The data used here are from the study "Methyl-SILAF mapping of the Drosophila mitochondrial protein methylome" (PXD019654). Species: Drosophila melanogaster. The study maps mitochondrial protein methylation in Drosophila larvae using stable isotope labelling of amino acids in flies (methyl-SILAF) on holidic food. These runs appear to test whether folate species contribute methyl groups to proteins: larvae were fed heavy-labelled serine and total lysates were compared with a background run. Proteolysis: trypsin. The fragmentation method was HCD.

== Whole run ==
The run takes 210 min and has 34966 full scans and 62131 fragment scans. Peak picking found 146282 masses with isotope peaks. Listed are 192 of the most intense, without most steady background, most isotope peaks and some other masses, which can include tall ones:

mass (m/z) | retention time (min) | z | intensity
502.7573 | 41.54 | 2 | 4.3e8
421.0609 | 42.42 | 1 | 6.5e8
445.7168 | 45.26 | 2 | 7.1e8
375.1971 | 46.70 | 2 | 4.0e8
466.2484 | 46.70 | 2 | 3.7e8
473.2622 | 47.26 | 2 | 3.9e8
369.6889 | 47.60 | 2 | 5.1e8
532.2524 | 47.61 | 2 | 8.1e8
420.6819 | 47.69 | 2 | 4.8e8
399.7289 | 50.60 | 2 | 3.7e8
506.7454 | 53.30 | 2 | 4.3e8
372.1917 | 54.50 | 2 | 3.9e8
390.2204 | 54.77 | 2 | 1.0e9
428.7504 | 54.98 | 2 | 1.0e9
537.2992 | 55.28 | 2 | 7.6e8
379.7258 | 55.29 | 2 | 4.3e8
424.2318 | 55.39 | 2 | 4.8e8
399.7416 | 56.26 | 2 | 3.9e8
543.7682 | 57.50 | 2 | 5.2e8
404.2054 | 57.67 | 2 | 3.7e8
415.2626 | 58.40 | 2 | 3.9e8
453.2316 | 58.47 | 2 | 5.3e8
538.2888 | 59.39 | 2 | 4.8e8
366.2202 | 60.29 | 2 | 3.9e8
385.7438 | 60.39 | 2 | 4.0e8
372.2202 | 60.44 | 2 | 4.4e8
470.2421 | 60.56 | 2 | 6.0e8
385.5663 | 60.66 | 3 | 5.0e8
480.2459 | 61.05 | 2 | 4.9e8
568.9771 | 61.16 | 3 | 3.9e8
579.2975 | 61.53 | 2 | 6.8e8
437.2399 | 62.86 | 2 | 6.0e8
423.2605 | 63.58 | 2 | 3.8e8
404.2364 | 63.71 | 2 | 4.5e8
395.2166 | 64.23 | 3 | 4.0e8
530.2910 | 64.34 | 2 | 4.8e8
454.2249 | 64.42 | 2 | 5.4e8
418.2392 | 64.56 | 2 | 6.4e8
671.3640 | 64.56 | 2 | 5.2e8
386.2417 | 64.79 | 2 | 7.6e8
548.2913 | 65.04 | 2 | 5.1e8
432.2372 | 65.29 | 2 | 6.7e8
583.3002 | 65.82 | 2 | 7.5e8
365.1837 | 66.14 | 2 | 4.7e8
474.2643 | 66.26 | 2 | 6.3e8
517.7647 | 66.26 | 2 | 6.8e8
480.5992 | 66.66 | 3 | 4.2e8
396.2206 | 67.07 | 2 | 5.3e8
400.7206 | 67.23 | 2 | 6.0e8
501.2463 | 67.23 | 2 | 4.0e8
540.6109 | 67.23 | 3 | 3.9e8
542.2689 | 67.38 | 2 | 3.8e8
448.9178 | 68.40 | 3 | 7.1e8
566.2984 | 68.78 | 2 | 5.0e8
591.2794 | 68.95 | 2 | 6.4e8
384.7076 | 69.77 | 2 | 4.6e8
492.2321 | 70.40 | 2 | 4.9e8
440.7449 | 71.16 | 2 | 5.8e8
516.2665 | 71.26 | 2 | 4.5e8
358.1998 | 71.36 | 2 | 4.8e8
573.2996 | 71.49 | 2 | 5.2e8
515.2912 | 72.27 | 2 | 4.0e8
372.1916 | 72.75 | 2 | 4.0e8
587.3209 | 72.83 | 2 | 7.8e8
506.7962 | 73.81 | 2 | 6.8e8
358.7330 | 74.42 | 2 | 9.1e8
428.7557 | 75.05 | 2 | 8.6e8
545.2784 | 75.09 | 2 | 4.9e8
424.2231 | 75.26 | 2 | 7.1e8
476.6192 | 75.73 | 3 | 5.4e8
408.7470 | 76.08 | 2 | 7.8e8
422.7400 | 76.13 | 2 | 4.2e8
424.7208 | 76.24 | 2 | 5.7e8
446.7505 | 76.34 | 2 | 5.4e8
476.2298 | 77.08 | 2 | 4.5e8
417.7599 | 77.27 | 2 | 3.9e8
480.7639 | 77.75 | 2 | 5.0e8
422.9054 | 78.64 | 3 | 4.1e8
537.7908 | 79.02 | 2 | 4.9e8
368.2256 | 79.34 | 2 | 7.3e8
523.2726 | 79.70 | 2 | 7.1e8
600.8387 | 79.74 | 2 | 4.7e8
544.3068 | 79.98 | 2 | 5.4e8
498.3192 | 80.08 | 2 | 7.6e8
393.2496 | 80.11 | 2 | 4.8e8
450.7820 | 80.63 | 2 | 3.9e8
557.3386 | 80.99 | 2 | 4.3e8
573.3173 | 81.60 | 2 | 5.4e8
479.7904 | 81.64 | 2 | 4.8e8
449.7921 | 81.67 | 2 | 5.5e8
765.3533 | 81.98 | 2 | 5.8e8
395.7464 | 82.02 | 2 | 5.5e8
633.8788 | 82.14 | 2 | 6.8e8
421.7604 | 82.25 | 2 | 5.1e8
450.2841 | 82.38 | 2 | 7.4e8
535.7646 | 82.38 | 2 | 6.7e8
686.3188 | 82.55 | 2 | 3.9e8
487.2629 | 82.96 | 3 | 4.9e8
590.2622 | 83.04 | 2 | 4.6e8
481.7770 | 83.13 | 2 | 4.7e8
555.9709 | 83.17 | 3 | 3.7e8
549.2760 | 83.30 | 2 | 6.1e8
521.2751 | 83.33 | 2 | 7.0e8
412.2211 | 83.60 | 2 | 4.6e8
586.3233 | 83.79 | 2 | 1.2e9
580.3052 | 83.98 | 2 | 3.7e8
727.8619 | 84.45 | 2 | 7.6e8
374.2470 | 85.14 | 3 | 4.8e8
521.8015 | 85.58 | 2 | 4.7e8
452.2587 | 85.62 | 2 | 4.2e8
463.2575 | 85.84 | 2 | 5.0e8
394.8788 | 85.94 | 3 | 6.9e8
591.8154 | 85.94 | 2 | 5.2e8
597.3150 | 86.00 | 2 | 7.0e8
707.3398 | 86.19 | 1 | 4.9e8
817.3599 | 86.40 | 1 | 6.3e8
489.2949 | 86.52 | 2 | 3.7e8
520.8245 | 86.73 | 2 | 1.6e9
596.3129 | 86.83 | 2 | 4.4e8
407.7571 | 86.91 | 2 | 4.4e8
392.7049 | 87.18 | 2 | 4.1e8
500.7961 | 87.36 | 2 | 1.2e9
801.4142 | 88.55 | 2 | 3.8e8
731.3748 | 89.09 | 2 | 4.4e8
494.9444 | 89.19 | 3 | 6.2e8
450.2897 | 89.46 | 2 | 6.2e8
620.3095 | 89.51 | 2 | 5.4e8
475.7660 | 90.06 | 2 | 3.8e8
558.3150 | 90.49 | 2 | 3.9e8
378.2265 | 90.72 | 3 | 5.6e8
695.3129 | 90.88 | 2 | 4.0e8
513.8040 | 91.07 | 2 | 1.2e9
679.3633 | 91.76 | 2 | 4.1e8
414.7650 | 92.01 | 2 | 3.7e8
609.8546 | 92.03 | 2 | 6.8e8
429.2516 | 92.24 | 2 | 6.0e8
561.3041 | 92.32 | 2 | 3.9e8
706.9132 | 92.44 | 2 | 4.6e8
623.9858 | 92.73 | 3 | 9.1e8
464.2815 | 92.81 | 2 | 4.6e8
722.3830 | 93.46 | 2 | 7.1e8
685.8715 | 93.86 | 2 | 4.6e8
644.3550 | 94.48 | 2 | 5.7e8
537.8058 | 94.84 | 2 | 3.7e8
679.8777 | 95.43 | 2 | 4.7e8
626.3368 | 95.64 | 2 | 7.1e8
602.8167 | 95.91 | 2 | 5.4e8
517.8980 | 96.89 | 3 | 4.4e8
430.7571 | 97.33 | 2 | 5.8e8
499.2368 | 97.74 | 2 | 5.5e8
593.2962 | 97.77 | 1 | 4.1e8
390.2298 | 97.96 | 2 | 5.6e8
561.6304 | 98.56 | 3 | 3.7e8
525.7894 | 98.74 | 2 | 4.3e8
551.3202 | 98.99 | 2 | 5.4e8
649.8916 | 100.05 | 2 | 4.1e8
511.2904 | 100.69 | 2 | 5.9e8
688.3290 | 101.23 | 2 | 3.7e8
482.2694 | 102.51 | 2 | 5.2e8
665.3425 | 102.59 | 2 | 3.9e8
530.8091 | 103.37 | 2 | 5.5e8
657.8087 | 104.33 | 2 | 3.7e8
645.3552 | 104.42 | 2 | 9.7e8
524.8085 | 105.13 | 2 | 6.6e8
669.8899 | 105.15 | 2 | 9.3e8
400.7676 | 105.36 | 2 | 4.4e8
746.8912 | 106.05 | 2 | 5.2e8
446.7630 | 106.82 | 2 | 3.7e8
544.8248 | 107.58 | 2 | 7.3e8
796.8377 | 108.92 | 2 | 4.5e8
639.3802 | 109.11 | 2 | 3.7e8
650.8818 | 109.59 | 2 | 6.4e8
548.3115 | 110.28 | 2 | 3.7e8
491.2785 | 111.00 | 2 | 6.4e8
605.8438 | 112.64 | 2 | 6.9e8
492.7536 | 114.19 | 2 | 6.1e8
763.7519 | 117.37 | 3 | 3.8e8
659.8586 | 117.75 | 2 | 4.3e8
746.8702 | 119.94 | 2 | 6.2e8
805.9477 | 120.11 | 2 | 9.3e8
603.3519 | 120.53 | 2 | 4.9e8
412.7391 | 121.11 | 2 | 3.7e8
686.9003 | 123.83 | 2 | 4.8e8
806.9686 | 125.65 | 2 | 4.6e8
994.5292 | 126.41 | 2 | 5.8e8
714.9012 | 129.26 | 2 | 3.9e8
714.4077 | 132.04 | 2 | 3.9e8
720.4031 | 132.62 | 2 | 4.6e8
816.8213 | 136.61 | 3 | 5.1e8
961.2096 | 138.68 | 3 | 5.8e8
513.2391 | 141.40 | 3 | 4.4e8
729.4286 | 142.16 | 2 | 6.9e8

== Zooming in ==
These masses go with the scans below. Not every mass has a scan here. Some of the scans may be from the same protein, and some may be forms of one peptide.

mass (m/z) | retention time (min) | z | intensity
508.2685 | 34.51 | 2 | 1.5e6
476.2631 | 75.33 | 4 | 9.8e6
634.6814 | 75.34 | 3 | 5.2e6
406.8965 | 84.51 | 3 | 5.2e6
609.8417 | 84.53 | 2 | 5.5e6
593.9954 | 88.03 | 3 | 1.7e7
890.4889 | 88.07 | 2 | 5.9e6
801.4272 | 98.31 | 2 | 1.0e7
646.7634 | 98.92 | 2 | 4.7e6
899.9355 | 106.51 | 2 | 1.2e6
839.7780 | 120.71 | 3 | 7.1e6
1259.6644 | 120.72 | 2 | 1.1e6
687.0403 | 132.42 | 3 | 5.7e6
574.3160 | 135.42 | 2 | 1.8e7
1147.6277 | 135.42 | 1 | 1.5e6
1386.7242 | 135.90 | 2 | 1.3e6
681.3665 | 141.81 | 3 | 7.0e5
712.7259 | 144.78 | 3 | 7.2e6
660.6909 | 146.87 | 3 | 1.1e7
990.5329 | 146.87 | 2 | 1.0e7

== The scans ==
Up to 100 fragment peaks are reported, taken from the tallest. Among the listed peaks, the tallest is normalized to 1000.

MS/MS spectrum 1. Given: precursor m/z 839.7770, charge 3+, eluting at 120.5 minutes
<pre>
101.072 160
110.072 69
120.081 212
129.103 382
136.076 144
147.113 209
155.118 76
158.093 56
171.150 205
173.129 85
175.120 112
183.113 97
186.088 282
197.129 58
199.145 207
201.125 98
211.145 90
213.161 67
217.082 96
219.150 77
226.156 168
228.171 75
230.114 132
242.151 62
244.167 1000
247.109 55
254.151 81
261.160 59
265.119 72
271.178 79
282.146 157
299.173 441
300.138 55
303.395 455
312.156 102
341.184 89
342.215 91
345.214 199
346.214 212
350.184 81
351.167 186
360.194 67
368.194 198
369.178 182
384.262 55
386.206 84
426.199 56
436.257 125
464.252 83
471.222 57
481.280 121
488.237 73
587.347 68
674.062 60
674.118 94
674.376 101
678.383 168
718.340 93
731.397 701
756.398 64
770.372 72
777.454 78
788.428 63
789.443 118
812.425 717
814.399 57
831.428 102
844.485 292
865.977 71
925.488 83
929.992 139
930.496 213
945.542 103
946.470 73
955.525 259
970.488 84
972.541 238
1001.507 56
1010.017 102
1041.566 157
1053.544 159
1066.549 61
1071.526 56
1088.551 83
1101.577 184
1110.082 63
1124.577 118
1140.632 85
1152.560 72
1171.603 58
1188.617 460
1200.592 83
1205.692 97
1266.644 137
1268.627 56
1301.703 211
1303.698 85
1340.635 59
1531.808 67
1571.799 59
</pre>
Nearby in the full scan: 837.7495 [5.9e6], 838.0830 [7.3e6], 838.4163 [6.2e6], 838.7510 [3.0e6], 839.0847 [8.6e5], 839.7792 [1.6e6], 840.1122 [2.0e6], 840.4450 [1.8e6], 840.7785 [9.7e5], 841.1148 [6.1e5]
Plausible peptides:
* QGLSISSDKATQLSEQLGSELTPK (prob. 99%)
Annotation: {"y1": 147.113, "y2": 244.167, "y3": 345.214, "y5": 587.347, "y6": 674.376, "y7": 731.397, "y8": 844.485, "y9": 972.541, "y10": 1101.577, "y11": 1188.617, "y12": 1301.703, "y19(2+)": 1010.017, "y21(2+)": 1110.082, "b2": 186.088, "b3": 299.173, "b4": 386.206, "y1-H2O": 129.103, "y2-H2O": 226.156, "y19-NH3(2+)": 1001.507, "b3-NH3": 282.146, "b4-H2O": 368.194, "b4-NH3": 369.178, "b5-H2O": 481.280, "b8-H2O": 770.372, "b10-NH3": 970.488, "a1": 101.072, "a2": 158.093, "a3": 271.178, "internal-LS-CO": 173.129, "internal-LS-H2O": 183.113, "internal-LS": 201.125, "internal-SE": 217.082, "internal-TQ": 230.114, "internal-QL": 242.151}

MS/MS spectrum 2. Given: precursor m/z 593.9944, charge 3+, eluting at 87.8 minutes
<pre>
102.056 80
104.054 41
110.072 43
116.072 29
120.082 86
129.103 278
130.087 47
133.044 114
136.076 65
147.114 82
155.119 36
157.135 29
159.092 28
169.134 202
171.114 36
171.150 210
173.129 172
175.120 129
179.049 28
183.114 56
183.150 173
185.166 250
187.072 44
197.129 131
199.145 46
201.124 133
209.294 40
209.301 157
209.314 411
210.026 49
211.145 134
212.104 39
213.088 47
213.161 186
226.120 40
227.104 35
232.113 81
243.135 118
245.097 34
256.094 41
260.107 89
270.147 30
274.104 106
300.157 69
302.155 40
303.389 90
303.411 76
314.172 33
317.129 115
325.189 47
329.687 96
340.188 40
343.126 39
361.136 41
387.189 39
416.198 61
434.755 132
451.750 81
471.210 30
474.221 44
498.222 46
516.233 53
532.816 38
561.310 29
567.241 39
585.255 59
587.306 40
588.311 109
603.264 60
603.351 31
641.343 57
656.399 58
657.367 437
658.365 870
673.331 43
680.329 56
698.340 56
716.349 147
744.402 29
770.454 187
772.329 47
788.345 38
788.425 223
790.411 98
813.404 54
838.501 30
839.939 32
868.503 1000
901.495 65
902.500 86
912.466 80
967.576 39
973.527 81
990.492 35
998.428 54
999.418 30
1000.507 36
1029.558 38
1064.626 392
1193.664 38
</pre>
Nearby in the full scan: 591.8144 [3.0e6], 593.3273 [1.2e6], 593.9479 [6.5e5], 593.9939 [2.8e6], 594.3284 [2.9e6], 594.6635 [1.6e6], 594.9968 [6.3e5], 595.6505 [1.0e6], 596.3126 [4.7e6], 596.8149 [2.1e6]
Plausible peptides:
* LSSGELEPVPLPNSGKR (prob. 99%)
Annotation: {"y1": 175.120, "y5": 561.310, "y6": 658.365, "y6(2+)": 329.687, "y8": 868.503, "y8(2+)": 434.755, "y9": 967.576, "y10": 1064.626, "y10(2+)": 532.816, "y11": 1193.664, "b2": 201.124, "b5": 474.221, "b6": 587.306, "b7": 716.349, "b8": 813.404, "b9": 912.466, "y6-NH3": 641.343, "b2-H2O": 183.114, "b3-H2O": 270.147, "b7-H2O": 698.340, "a2": 173.129, "internal-SGE-H2O": 256.094, "internal-SGE": 274.104, "internal-GEL": 300.157, "internal-LPN": 325.189, "internal-LEP": 340.188, "internal-SSGE": 361.136, "internal-SGEL": 387.189, "imm. E": 102.056}

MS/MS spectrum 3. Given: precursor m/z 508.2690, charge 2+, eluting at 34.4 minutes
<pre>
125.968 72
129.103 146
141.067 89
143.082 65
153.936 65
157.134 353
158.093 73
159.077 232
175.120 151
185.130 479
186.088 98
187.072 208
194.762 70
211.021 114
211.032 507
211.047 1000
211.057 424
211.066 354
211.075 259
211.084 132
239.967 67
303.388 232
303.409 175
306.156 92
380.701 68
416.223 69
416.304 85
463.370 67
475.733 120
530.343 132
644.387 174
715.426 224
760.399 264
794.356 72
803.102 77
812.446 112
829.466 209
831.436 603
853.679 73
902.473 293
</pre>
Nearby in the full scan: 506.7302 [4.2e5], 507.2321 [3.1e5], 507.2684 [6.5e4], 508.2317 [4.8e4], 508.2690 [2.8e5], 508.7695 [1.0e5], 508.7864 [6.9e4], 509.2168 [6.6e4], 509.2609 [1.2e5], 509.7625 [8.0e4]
Plausible peptides:
* GENANNIKR (prob. 99%)
Annotation: {"y1": 175.120, "y3": 416.304, "y4": 530.343, "y5": 644.387, "y6": 715.426, "y7": 829.466, "b2": 187.072, "y1-NH3": 158.093, "y7-NH3": 812.446, "a2": 159.077}

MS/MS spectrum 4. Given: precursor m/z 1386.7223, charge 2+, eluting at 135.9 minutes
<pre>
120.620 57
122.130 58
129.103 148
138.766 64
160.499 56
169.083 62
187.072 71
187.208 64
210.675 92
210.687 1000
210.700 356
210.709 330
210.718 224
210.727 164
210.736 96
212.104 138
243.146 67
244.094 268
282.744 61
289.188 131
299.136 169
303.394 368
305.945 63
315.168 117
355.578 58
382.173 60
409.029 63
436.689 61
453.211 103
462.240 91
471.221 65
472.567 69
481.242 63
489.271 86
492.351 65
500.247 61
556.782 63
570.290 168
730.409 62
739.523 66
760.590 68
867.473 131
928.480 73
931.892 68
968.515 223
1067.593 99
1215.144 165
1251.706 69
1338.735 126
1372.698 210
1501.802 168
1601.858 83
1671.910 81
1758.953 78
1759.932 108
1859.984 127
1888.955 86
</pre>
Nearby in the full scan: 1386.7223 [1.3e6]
Plausible peptides:
* DAGVPNSTAVTSAVYSALVTHQIAEAAK via the M+1 peak (prob. 99%)
Annotation: {"y3": 289.188, "y5": 489.271, "y7": 730.409, "y8": 867.473, "y9": 968.515, "y10": 1067.593, "y12": 1251.706, "y13": 1338.735, "y14": 1501.802, "y16": 1671.910, "y17": 1758.953, "y18": 1859.984, "y24(2+)": 1215.144, "b2": 187.072, "b3": 244.094, "y1-H2O": 129.103, "internal-PNS": 299.136, "internal-PNSTA": 471.221, "internal-PNSTAV": 570.290}

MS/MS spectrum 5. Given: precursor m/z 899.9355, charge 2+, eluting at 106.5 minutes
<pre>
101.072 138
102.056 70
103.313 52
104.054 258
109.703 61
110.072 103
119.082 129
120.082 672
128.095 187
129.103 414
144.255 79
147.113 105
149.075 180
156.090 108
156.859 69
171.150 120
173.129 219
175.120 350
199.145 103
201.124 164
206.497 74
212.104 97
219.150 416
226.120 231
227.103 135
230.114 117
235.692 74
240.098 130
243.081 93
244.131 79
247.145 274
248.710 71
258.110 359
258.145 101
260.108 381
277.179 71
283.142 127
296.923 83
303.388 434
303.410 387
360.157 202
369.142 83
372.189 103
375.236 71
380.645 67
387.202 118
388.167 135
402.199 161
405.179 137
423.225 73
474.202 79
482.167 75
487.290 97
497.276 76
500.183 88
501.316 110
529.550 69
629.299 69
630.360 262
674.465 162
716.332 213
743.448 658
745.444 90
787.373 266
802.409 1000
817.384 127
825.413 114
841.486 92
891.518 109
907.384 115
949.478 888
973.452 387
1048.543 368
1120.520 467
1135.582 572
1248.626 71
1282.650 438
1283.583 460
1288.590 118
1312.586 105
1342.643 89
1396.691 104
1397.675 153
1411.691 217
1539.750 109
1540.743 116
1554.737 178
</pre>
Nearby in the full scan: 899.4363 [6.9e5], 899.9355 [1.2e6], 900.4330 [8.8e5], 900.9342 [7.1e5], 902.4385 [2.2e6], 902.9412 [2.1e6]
Plausible peptides:
* MQQEFSVFPNSETVR (prob. 90%)
Annotation: {"y1": 175.120, "y3": 375.236, "y7": 802.409, "y8": 949.478, "y9": 1048.543, "y10": 1135.582, "y11": 1282.650, "y12": 1411.691, "y13": 1539.750, "b2": 260.108, "b3": 388.167, "b2-NH3": 243.081, "b4-NH3": 500.183, "internal-QEF": 405.179, "imm. Q": 101.072, "imm. E": 102.056, "imm. M": 104.054, "imm. F": 120.082, "y13 isotope": 1540.743}

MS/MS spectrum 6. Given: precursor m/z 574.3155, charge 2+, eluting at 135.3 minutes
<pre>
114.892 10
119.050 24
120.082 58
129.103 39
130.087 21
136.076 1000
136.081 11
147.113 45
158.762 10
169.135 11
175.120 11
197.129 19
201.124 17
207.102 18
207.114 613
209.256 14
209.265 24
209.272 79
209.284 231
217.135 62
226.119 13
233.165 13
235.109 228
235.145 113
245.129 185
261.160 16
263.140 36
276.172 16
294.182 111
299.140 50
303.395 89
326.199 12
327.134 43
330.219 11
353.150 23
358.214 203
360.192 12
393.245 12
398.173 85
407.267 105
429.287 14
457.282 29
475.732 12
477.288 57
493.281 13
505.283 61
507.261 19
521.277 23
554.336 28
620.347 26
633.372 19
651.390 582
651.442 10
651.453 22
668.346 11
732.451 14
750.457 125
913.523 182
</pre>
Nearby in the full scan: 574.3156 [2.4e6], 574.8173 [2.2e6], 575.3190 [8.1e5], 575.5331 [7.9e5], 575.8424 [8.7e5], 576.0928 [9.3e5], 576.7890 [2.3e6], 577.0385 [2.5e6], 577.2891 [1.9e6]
Plausible peptides:
* AYYVPFLFK (prob. 99%)
Annotation: {"y1": 147.113, "y2": 294.182, "y3": 407.267, "y4": 554.336, "y5": 651.390, "y5(2+)": 326.199, "y6": 750.457, "y7": 913.523, "b2": 235.109, "b3": 398.173, "y1-H2O": 129.103, "y1-NH3": 130.087, "y2-H2O": 276.172, "a2": 207.114, "internal-VP-CO": 169.135, "internal-VP": 197.129, "internal-PF-CO": 217.135, "internal-FL-CO": 233.165, "internal-YV-CO": 235.145, "internal-PF": 245.129, "internal-FL": 261.160, "internal-YV": 263.140, "internal-YY-CO": 299.140, "internal-YY": 327.134, "internal-PFL": 358.214, "internal-YVP": 360.192, "internal-VPFL": 457.282, "internal-PFLF": 505.283, "internal-YVPF": 507.261, "imm. F": 120.082, "imm. Y": 136.076}

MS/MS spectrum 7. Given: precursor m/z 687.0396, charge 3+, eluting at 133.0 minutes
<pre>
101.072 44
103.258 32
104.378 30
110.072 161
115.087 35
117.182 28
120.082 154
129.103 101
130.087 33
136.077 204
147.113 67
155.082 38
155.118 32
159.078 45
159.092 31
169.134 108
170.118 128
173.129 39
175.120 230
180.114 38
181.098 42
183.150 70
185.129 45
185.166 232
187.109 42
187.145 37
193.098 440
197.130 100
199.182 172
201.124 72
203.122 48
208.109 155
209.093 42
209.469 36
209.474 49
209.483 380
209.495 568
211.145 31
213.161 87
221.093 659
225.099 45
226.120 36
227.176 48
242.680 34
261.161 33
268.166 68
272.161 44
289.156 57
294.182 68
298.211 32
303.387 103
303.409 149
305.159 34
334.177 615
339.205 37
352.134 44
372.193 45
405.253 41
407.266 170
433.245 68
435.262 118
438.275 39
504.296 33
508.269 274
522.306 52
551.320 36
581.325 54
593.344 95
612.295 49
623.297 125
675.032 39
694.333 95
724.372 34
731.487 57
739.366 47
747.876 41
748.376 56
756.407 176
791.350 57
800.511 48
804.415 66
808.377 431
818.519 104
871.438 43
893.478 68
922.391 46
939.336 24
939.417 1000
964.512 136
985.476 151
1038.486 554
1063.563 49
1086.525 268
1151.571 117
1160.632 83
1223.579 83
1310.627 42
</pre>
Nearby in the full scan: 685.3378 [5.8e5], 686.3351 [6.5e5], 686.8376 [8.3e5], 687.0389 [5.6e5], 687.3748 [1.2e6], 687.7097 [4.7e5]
Plausible peptides:
* QPLILALSHTNDYASFIR (prob. 99%)
Annotation: {"y1": 175.120, "y4": 522.306, "y5": 593.344, "y6": 756.407, "y7": 871.438, "y8": 985.476, "y9": 1086.525, "y10": 1223.579, "y10(2+)": 612.295, "y11": 1310.627, "y13(2+)": 747.876, "y14(2+)": 804.415, "b2": 226.120, "b3": 339.205, "y4-H2O": 504.296, "y13-NH3(2+)": 739.366, "b2-H2O": 208.109, "b2-NH3": 209.093, "b4-NH3": 435.262, "b7-H2O": 731.487, "b8-H2O": 818.519, "a1": 101.072, "internal-ALS": 272.161, "imm. H": 110.072, "imm. F": 120.082, "imm. Y": 136.077, "y13(2+) isotope": 748.376}
Probable co-eluting peptide: GYLVMNADWFR, charge 2, m/z 686.33; its peaks: b2 221.093, b3 334.177, b4 433.245, y3 508.269, y4 623.297, y5 694.333, y6 808.377, y7 939.417, y8 1038.486, y9 1151.571

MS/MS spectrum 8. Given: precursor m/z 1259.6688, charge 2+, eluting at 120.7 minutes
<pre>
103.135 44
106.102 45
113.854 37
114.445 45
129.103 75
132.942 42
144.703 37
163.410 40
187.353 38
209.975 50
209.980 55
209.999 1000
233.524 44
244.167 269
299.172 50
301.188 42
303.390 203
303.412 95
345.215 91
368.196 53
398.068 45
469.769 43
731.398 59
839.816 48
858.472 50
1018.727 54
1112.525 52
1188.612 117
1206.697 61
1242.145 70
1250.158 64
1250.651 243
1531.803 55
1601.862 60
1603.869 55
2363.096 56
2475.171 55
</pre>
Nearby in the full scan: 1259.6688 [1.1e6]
Plausible peptides:
* QGLSISSDKATQLSEQLGSELTPK via the M+1 peak (prob. 90%)
Annotation: {"y2": 244.167, "y3": 345.215, "y7": 731.398, "y11": 1188.612, "y15": 1601.862, "b3": 299.172, "y1-H2O": 129.103, "b4-H2O": 368.196, "prec-H2O(2+)": 1250.158, "prec-NH3(2+)": 1250.651, "internal-KAT": 301.188}

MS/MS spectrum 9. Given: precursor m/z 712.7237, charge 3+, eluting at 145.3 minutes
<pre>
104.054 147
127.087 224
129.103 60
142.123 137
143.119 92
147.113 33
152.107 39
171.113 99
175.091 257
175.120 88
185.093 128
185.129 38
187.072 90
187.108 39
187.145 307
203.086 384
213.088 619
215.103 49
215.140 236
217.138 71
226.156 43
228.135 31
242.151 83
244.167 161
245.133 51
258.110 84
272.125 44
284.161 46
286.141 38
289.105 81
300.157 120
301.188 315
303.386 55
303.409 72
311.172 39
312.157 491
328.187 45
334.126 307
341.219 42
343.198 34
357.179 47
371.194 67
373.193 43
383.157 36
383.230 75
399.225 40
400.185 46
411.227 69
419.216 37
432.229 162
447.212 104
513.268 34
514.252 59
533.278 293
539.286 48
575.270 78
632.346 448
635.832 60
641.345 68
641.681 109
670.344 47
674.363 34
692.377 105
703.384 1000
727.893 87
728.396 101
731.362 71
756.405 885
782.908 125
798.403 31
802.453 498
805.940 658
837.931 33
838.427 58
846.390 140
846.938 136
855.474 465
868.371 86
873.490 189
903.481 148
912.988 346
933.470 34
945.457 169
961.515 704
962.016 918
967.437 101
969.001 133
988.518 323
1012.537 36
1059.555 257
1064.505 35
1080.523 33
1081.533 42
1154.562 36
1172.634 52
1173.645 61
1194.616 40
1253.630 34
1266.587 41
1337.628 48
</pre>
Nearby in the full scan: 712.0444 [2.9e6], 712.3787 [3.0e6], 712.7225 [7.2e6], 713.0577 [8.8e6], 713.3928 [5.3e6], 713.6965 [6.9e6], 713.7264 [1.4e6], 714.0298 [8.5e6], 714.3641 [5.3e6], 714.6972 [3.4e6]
Plausible peptides:
* ITPDVVGAIVQEATTYFRR (prob. 99%)
Annotation: {"y1": 175.120, "y10(2+)": 635.832, "y11(2+)": 692.377, "y12(2+)": 727.893, "y13(2+)": 756.405, "y14(2+)": 805.940, "y15(2+)": 855.474, "y16(2+)": 912.988, "y17(2+)": 961.515, "y17(3+)": 641.345, "b2": 215.140, "y8-H2O(2+)": 513.268, "y9-NH3": 1154.562, "y10-NH3": 1253.630, "a2": 187.145, "internal-VGA": 228.135, "internal-GAI": 242.151, "internal-PDV": 312.157, "internal-IVQ": 341.219, "internal-VQE": 357.179, "internal-DVVG": 371.194, "internal-PDVV": 411.227, "internal-PDVVGA": 539.286, "y17(3+) isotope": 641.681, "y12(2+) isotope": 728.396, "y17(2+) isotope": 962.016}

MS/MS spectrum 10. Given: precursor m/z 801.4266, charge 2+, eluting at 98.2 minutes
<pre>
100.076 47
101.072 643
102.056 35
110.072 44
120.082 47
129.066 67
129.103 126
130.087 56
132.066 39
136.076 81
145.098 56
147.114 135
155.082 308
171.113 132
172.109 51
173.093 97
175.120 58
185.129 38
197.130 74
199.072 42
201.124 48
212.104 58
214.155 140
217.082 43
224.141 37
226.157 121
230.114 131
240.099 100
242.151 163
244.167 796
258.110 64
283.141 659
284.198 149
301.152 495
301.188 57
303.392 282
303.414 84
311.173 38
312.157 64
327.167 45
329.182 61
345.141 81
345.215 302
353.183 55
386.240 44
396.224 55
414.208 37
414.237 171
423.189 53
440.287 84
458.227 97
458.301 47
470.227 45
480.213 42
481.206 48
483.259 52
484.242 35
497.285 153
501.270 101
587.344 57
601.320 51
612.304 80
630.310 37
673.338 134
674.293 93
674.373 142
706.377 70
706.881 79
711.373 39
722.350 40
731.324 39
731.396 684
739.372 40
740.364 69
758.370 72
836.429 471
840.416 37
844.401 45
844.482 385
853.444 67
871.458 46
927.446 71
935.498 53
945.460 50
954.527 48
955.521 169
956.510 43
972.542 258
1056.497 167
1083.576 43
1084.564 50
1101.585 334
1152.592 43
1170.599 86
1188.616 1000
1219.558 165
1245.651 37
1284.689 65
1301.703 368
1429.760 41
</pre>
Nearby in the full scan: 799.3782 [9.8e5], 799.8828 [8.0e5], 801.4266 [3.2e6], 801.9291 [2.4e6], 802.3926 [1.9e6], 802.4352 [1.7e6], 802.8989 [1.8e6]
Relative to scan 1, the neutral mass is about 915.47 Da lighter. The peaks in common include scan 1's y5, y6, y7, y8, y9, y10, y11 and y12.
Plausible peptides:
* ATQLSEQLGSELTPK (prob. 99%)
Annotation: {"y1": 147.114, "y2": 244.167, "y3": 345.215, "y4": 458.301, "y5": 587.344, "y6": 674.373, "y7": 731.396, "y8": 844.482, "y9": 972.542, "y10": 1101.585, "y11": 1188.616, "y12": 1301.703, "y13": 1429.760, "b2": 173.093, "b3": 301.152, "b4": 414.237, "b5": 501.270, "b6": 630.310, "b7": 758.370, "b8": 871.458, "y1-H2O": 129.103, "y1-NH3": 130.087, "y2-H2O": 226.157, "y4-H2O": 440.287, "y9-H2O": 954.527, "y9-NH3": 955.521, "y10-H2O": 1083.576, "y10-NH3": 1084.564, "y11-H2O": 1170.599, "y13-H2O(2+)": 706.377, "b2-H2O": 155.082, "b3-H2O": 283.141, "b4-H2O": 396.224, "b5-H2O": 483.259, "b5-NH3": 484.242, "b6-H2O": 612.304, "b7-H2O": 740.364, "b8-H2O": 853.444, "a2": 145.098, "a4": 386.240, "internal-LG": 171.113, "internal-SE-H2O": 199.072, "internal-LS": 201.124, "internal-TQ-H2O": 212.104, "internal-QL-CO": 214.155, "internal-SE": 217.082, "internal-TQ": 230.114, "internal-QL": 242.151, "internal-QLS-H2O": 311.173, "internal-QLS": 329.182, "internal-SEQ": 345.141, "internal-QLSE": 458.227, "imm. Q": 101.072, "imm. E": 102.056, "y13-H2O(2+) isotope": 706.881}
Probable co-eluting peptide: AADTFYVPPTITHNG, charge 2, m/z 802.39; its peaks: b3 258.110, y7 739.372, y8 836.429, y9 935.498

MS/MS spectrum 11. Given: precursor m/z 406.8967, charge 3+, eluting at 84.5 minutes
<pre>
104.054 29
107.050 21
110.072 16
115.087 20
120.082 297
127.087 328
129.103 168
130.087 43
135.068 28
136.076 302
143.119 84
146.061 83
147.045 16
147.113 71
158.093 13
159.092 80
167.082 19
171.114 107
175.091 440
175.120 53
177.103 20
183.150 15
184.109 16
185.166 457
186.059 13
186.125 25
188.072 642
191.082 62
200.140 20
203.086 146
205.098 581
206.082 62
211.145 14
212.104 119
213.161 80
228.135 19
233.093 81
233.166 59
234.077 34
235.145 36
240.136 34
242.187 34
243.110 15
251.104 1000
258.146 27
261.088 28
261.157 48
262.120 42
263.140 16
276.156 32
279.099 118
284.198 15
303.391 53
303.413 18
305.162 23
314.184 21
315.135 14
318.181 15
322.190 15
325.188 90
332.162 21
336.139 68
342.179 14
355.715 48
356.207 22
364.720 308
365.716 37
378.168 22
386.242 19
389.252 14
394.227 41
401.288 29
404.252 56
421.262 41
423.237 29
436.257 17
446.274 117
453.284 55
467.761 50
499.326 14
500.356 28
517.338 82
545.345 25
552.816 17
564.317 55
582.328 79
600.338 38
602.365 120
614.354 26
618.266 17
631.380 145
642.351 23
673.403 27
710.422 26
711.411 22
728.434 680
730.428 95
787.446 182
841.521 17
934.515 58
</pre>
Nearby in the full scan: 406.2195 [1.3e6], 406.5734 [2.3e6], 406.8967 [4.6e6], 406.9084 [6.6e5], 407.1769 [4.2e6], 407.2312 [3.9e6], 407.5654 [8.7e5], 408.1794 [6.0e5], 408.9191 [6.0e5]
Plausible peptides:
* DYVIPNLKEK (prob. 99%)
Annotation: {"y1": 147.113, "y2": 276.156, "y3": 404.252, "y4": 517.338, "y5": 631.380, "y6": 728.434, "y6(2+)": 364.720, "y7": 841.521, "y7(2+)": 421.262, "b2": 279.099, "b3": 378.168, "y1-H2O": 129.103, "y1-NH3": 130.087, "y2-H2O": 258.146, "y3-H2O": 386.242, "y4-H2O": 499.326, "y5-NH3": 614.354, "y6-H2O": 710.422, "y6-NH3": 711.411, "y6-H2O(2+)": 355.715, "y6-NH3(2+)": 356.207, "b2-H2O": 261.088, "a2": 251.104, "internal-IPN": 325.188, "internal-PNLK": 453.284, "internal-PNLKE": 582.328, "imm. Y": 136.076}

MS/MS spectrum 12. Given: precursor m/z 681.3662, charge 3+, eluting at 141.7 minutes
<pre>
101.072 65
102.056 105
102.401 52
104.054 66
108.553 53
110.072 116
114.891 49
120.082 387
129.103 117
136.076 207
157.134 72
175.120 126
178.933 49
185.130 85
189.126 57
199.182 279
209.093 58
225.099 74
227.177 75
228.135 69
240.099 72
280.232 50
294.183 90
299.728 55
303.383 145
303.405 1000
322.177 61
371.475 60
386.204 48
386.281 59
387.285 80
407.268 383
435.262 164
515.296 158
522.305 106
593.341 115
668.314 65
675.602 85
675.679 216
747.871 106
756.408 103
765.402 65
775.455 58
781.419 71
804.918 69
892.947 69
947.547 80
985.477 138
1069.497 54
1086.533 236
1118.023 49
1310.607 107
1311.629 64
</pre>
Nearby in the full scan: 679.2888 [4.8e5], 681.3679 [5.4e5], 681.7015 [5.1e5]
Compared with scan 7, the neutral mass is about 17.02 Da lighter. Shared peaks include that scan's y1, y4, y5, y6, y8, y9, y11 and y13(2+). Shifted by that mass: that scan's b2 to 209.093, b3 to 322.177.
Plausible peptides:
* [Gln->pyro-Glu]-QPLILALSHTNDYASFIR (prob. 99%)
Annotation: {"y1": 175.120, "y4": 522.305, "y5": 593.341, "y6": 756.408, "y8": 985.477, "y9": 1086.533, "y11": 1310.607, "y13(2+)": 747.871, "b2": 209.093, "b3": 322.177, "b4": 435.262, "y9-NH3": 1069.497, "a3": 294.183, "a4": 407.268, "imm. Q": 101.072, "imm. H": 110.072, "imm. F": 120.082, "imm. Y": 136.076}

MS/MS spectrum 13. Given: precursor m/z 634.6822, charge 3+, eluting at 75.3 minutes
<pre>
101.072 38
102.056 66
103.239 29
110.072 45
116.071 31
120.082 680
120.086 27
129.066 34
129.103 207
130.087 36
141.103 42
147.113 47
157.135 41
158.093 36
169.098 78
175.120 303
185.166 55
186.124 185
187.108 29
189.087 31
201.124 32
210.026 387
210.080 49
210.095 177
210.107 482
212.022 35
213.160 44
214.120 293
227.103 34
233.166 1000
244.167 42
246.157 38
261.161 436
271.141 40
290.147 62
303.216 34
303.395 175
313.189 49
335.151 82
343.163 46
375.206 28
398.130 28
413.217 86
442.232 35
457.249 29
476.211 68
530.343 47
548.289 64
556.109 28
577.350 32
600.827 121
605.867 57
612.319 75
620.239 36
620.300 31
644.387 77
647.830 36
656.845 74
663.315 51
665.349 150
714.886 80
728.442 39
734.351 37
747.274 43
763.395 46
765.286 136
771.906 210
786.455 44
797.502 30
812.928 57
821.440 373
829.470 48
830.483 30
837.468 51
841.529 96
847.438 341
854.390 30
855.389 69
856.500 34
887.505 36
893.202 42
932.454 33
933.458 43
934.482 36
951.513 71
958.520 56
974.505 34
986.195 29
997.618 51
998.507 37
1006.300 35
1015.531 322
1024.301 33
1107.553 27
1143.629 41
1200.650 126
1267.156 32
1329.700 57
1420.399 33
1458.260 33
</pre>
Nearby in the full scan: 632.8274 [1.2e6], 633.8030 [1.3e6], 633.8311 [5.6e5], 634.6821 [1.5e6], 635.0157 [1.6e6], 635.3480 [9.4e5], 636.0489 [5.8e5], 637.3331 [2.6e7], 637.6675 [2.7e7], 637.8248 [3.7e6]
Against scan 3, the neutral mass is about 886.50 Da heavier. The peaks in common include scan 3's y1, y4, y5 and y7.
Plausible peptides:
* FIVNVEGKGENANNIKR (prob. 99%)
Annotation: {"y1": 175.120, "y2": 303.216, "y4": 530.343, "y5": 644.387, "y7": 829.470, "y8": 958.520, "y9": 1015.531, "y10": 1143.629, "y11": 1200.650, "y11(2+)": 600.827, "y12": 1329.700, "y12(2+)": 665.349, "y13(2+)": 714.886, "y14(2+)": 771.906, "y15(2+)": 821.440, "b2": 261.161, "b8": 887.505, "y1-NH3": 158.093, "y9-NH3": 998.507, "y14-NH3(2+)": 763.395, "y15-NH3(2+)": 812.928, "b4-NH3": 457.249, "a2": 233.166, "prec(2+)": 951.513, "internal-IV-CO": 185.166, "internal-GK": 186.124, "internal-IV": 213.160, "internal-VN": 214.120, "internal-VNV": 313.189, "internal-NVE": 343.163, "internal-ANNI": 413.217, "internal-VNVE": 442.232, "imm. E": 102.056, "imm. F": 120.082}

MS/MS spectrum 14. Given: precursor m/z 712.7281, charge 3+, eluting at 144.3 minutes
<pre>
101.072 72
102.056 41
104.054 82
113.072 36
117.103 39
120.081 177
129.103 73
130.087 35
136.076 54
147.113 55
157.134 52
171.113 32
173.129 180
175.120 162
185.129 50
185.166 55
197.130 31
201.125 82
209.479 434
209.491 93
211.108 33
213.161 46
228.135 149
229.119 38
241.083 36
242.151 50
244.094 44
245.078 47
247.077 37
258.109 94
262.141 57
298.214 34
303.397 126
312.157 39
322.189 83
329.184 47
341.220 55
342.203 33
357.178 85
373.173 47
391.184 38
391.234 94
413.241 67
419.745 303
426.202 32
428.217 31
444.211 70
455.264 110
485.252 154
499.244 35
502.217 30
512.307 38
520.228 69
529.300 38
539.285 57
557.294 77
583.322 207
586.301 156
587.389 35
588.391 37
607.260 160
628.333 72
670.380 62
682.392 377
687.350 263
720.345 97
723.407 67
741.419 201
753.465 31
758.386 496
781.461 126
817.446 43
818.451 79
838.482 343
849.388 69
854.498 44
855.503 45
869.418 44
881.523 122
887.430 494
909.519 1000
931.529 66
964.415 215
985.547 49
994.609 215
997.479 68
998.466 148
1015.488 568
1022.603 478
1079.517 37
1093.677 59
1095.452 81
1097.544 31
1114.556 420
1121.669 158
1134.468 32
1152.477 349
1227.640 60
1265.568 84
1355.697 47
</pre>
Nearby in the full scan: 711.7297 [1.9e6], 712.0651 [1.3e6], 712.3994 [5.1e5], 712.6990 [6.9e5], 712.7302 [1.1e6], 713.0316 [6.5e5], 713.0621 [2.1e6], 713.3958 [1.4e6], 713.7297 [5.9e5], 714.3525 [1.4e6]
Plausible peptides:
* RITPDVVGAIVQEATTYFR (prob. 90%)
Annotation: {"y1": 175.120, "y2": 322.189, "y3": 485.252, "y4": 586.301, "y5": 687.350, "y6": 758.386, "y7": 887.430, "y8": 1015.488, "y9": 1114.556, "y10": 1227.640, "y12": 1355.697, "b5": 583.322, "b6": 682.392, "b7": 781.461, "b7(2+)": 391.234, "b8": 838.482, "b8(2+)": 419.745, "b9": 909.519, "b9(2+)": 455.264, "b10": 1022.603, "b11": 1121.669, "y7-H2O": 869.418, "y8-H2O": 997.479, "y8-NH3": 998.466, "y8-H2O(2+)": 499.244, "b16-H2O(2+)": 817.446, "a7": 753.465, "a9": 881.523, "a10": 994.609, "a11": 1093.677, "internal-AI-CO": 157.134, "internal-AI": 185.129, "internal-IV-CO": 185.166, "internal-IV": 213.161, "internal-VQ": 228.135, "internal-GAI": 242.151, "internal-QE": 258.109, "internal-PDV": 312.157, "internal-IVQ": 341.220, "internal-VQE": 357.178, "internal-VQEA": 428.217, "internal-PDVVGA": 539.285, "imm. Q": 101.072, "imm. E": 102.056, "imm. F": 120.081, "imm. Y": 136.076}

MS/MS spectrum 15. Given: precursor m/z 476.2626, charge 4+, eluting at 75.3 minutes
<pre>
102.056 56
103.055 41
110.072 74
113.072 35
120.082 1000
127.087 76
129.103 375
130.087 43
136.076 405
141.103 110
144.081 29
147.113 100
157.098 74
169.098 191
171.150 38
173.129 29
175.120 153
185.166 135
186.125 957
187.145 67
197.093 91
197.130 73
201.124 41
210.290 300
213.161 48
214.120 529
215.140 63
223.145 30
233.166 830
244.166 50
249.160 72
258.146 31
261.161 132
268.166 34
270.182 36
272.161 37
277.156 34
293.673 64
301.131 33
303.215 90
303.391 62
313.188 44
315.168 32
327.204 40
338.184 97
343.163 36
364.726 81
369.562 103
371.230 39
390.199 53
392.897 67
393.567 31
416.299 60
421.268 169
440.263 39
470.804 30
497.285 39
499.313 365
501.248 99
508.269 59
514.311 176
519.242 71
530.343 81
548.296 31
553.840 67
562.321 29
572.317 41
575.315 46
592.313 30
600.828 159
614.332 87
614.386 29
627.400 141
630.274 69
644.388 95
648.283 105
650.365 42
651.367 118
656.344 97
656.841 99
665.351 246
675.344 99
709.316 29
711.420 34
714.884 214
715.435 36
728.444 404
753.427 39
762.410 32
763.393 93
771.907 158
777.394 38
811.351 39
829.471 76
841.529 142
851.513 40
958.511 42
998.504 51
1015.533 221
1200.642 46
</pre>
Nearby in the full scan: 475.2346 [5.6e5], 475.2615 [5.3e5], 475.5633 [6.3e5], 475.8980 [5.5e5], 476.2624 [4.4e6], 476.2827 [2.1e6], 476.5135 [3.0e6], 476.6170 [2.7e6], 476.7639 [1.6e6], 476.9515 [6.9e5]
Same neutral mass as scan 13, at another charge and at about the same time. The peaks in common include that scan's y7, y8, y9, y11, y11(2+), y12(2+), y13(2+) and y14(2+).
Plausible peptides:
* FIVNVEGKGENANNIKR (prob. 99%)
Annotation: {"y1": 175.120, "y2": 303.215, "y3": 416.299, "y4": 530.343, "y5": 644.388, "y7": 829.471, "y8": 958.511, "y9": 1015.533, "y9(2+)": 508.269, "y10(2+)": 572.317, "y11": 1200.642, "y11(2+)": 600.828, "y12(2+)": 665.351, "y13(2+)": 714.884, "y14(2+)": 771.907, "b2": 261.161, "y9-NH3": 998.504, "y11-NH3(2+)": 592.313, "y12-H2O(2+)": 656.344, "y12-NH3(2+)": 656.841, "y14-NH3(2+)": 763.393, "a2": 233.166, "internal-VNV": 313.188, "internal-EGK": 315.168, "internal-IVN": 327.204, "internal-NVE": 343.163, "imm. E": 102.056, "imm. F": 120.082}
Probable co-eluting peptide: SLHYLYEENEK, charge 3, m/z 475.56; its peaks: y1 147.113, b2 201.124, b3 338.184, y3 390.199, b4 501.248, y4 519.242, b5 614.332, y5 648.283, b6 777.394, y6 811.351

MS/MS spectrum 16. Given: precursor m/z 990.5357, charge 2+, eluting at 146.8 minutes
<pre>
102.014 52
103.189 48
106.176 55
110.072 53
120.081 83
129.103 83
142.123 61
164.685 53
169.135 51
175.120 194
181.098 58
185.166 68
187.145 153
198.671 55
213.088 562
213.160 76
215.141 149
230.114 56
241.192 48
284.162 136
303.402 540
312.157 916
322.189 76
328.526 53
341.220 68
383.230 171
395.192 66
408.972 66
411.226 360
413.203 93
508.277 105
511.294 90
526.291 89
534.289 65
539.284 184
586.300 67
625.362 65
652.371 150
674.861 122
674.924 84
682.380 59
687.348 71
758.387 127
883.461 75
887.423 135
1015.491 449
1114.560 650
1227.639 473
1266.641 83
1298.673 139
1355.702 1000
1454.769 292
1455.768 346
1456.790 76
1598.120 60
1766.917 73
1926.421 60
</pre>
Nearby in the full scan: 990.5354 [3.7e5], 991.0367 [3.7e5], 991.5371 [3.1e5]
Relative to scan 9, this peptide measures about 156.09 Da lighter. Recurring here: scan 9's b2 and y1. Shifted by that mass, divided by the ion's charge: that scan's y17(2+) to 883.461 (y16(2+) here).
Plausible peptides:
* ITPDVVGAIVQEATTYFR (prob. 90%)
Annotation: {"y1": 175.120, "y2": 322.189, "y4": 586.300, "y5": 687.348, "y6": 758.387, "y7": 887.423, "y8": 1015.491, "y9": 1114.560, "y10": 1227.639, "y11": 1298.673, "y12": 1355.702, "y13": 1454.769, "y16(2+)": 883.461, "b2": 215.141, "b5": 526.291, "b6": 625.362, "b7": 682.380, "b5-H2O": 508.277, "a2": 187.145, "internal-IV-CO": 185.166, "internal-PD": 213.088, "internal-IV": 213.160, "internal-PDV": 312.157, "internal-IVQ": 341.220, "internal-PDVV": 411.226, "internal-TPDV": 413.203, "internal-PDVVGA": 539.284, "imm. F": 120.081, "y13 isotope": 1455.768}

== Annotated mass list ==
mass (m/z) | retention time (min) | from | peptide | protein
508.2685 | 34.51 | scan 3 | GENANNIKR | bsf
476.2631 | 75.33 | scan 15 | FIVNVEGKGENANNIKR | bsf
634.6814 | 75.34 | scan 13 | FIVNVEGKGENANNIKR | bsf
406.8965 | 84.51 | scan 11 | DYVIPNLKEK | bsf
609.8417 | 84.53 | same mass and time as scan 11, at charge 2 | DYVIPNLKEK | bsf
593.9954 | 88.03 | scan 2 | LSSGELEPVPLPNSGKR | bsf
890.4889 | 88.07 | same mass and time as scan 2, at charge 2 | LSSGELEPVPLPNSGKR | bsf
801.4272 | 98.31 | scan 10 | ATQLSEQLGSELTPK | bsf
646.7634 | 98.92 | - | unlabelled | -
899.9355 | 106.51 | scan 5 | MQQEFSVFPNSETVR | bsf
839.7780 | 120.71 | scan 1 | QGLSISSDKATQLSEQLGSELTPK | bsf
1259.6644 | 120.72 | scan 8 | QGLSISSDKATQLSEQLGSELTPK via the M+1 peak | bsf
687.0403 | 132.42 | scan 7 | QPLILALSHTNDYASFIR | bsf
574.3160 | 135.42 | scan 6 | AYYVPFLFK | bsf
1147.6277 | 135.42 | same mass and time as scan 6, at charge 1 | AYYVPFLFK | bsf
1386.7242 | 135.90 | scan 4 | DAGVPNSTAVTSAVYSALVTHQIAEAAK via the M+1 peak | bsf
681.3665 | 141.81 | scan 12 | [Gln->pyro-Glu]-QPLILALSHTNDYASFIR | bsf
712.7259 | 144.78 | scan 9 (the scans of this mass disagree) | ITPDVVGAIVQEATTYFRR | bsf
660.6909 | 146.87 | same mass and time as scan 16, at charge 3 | ITPDVVGAIVQEATTYFR | bsf
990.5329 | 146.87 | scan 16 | ITPDVVGAIVQEATTYFR | bsf

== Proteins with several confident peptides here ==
- Scans 1, 2, 3, 4, 5, 6, 7, 8, 9, 10, 11, 12, 13, 14, 15 and 16: 13 peptides of Leucine-rich PPR motif-containing protein, mitochondrial (bsf, Q9VJ86). These scans cover residues 441-465, 476-503, 510-536, 568-587, 603-626, 634-650 and 663-679 of its 1412 residues.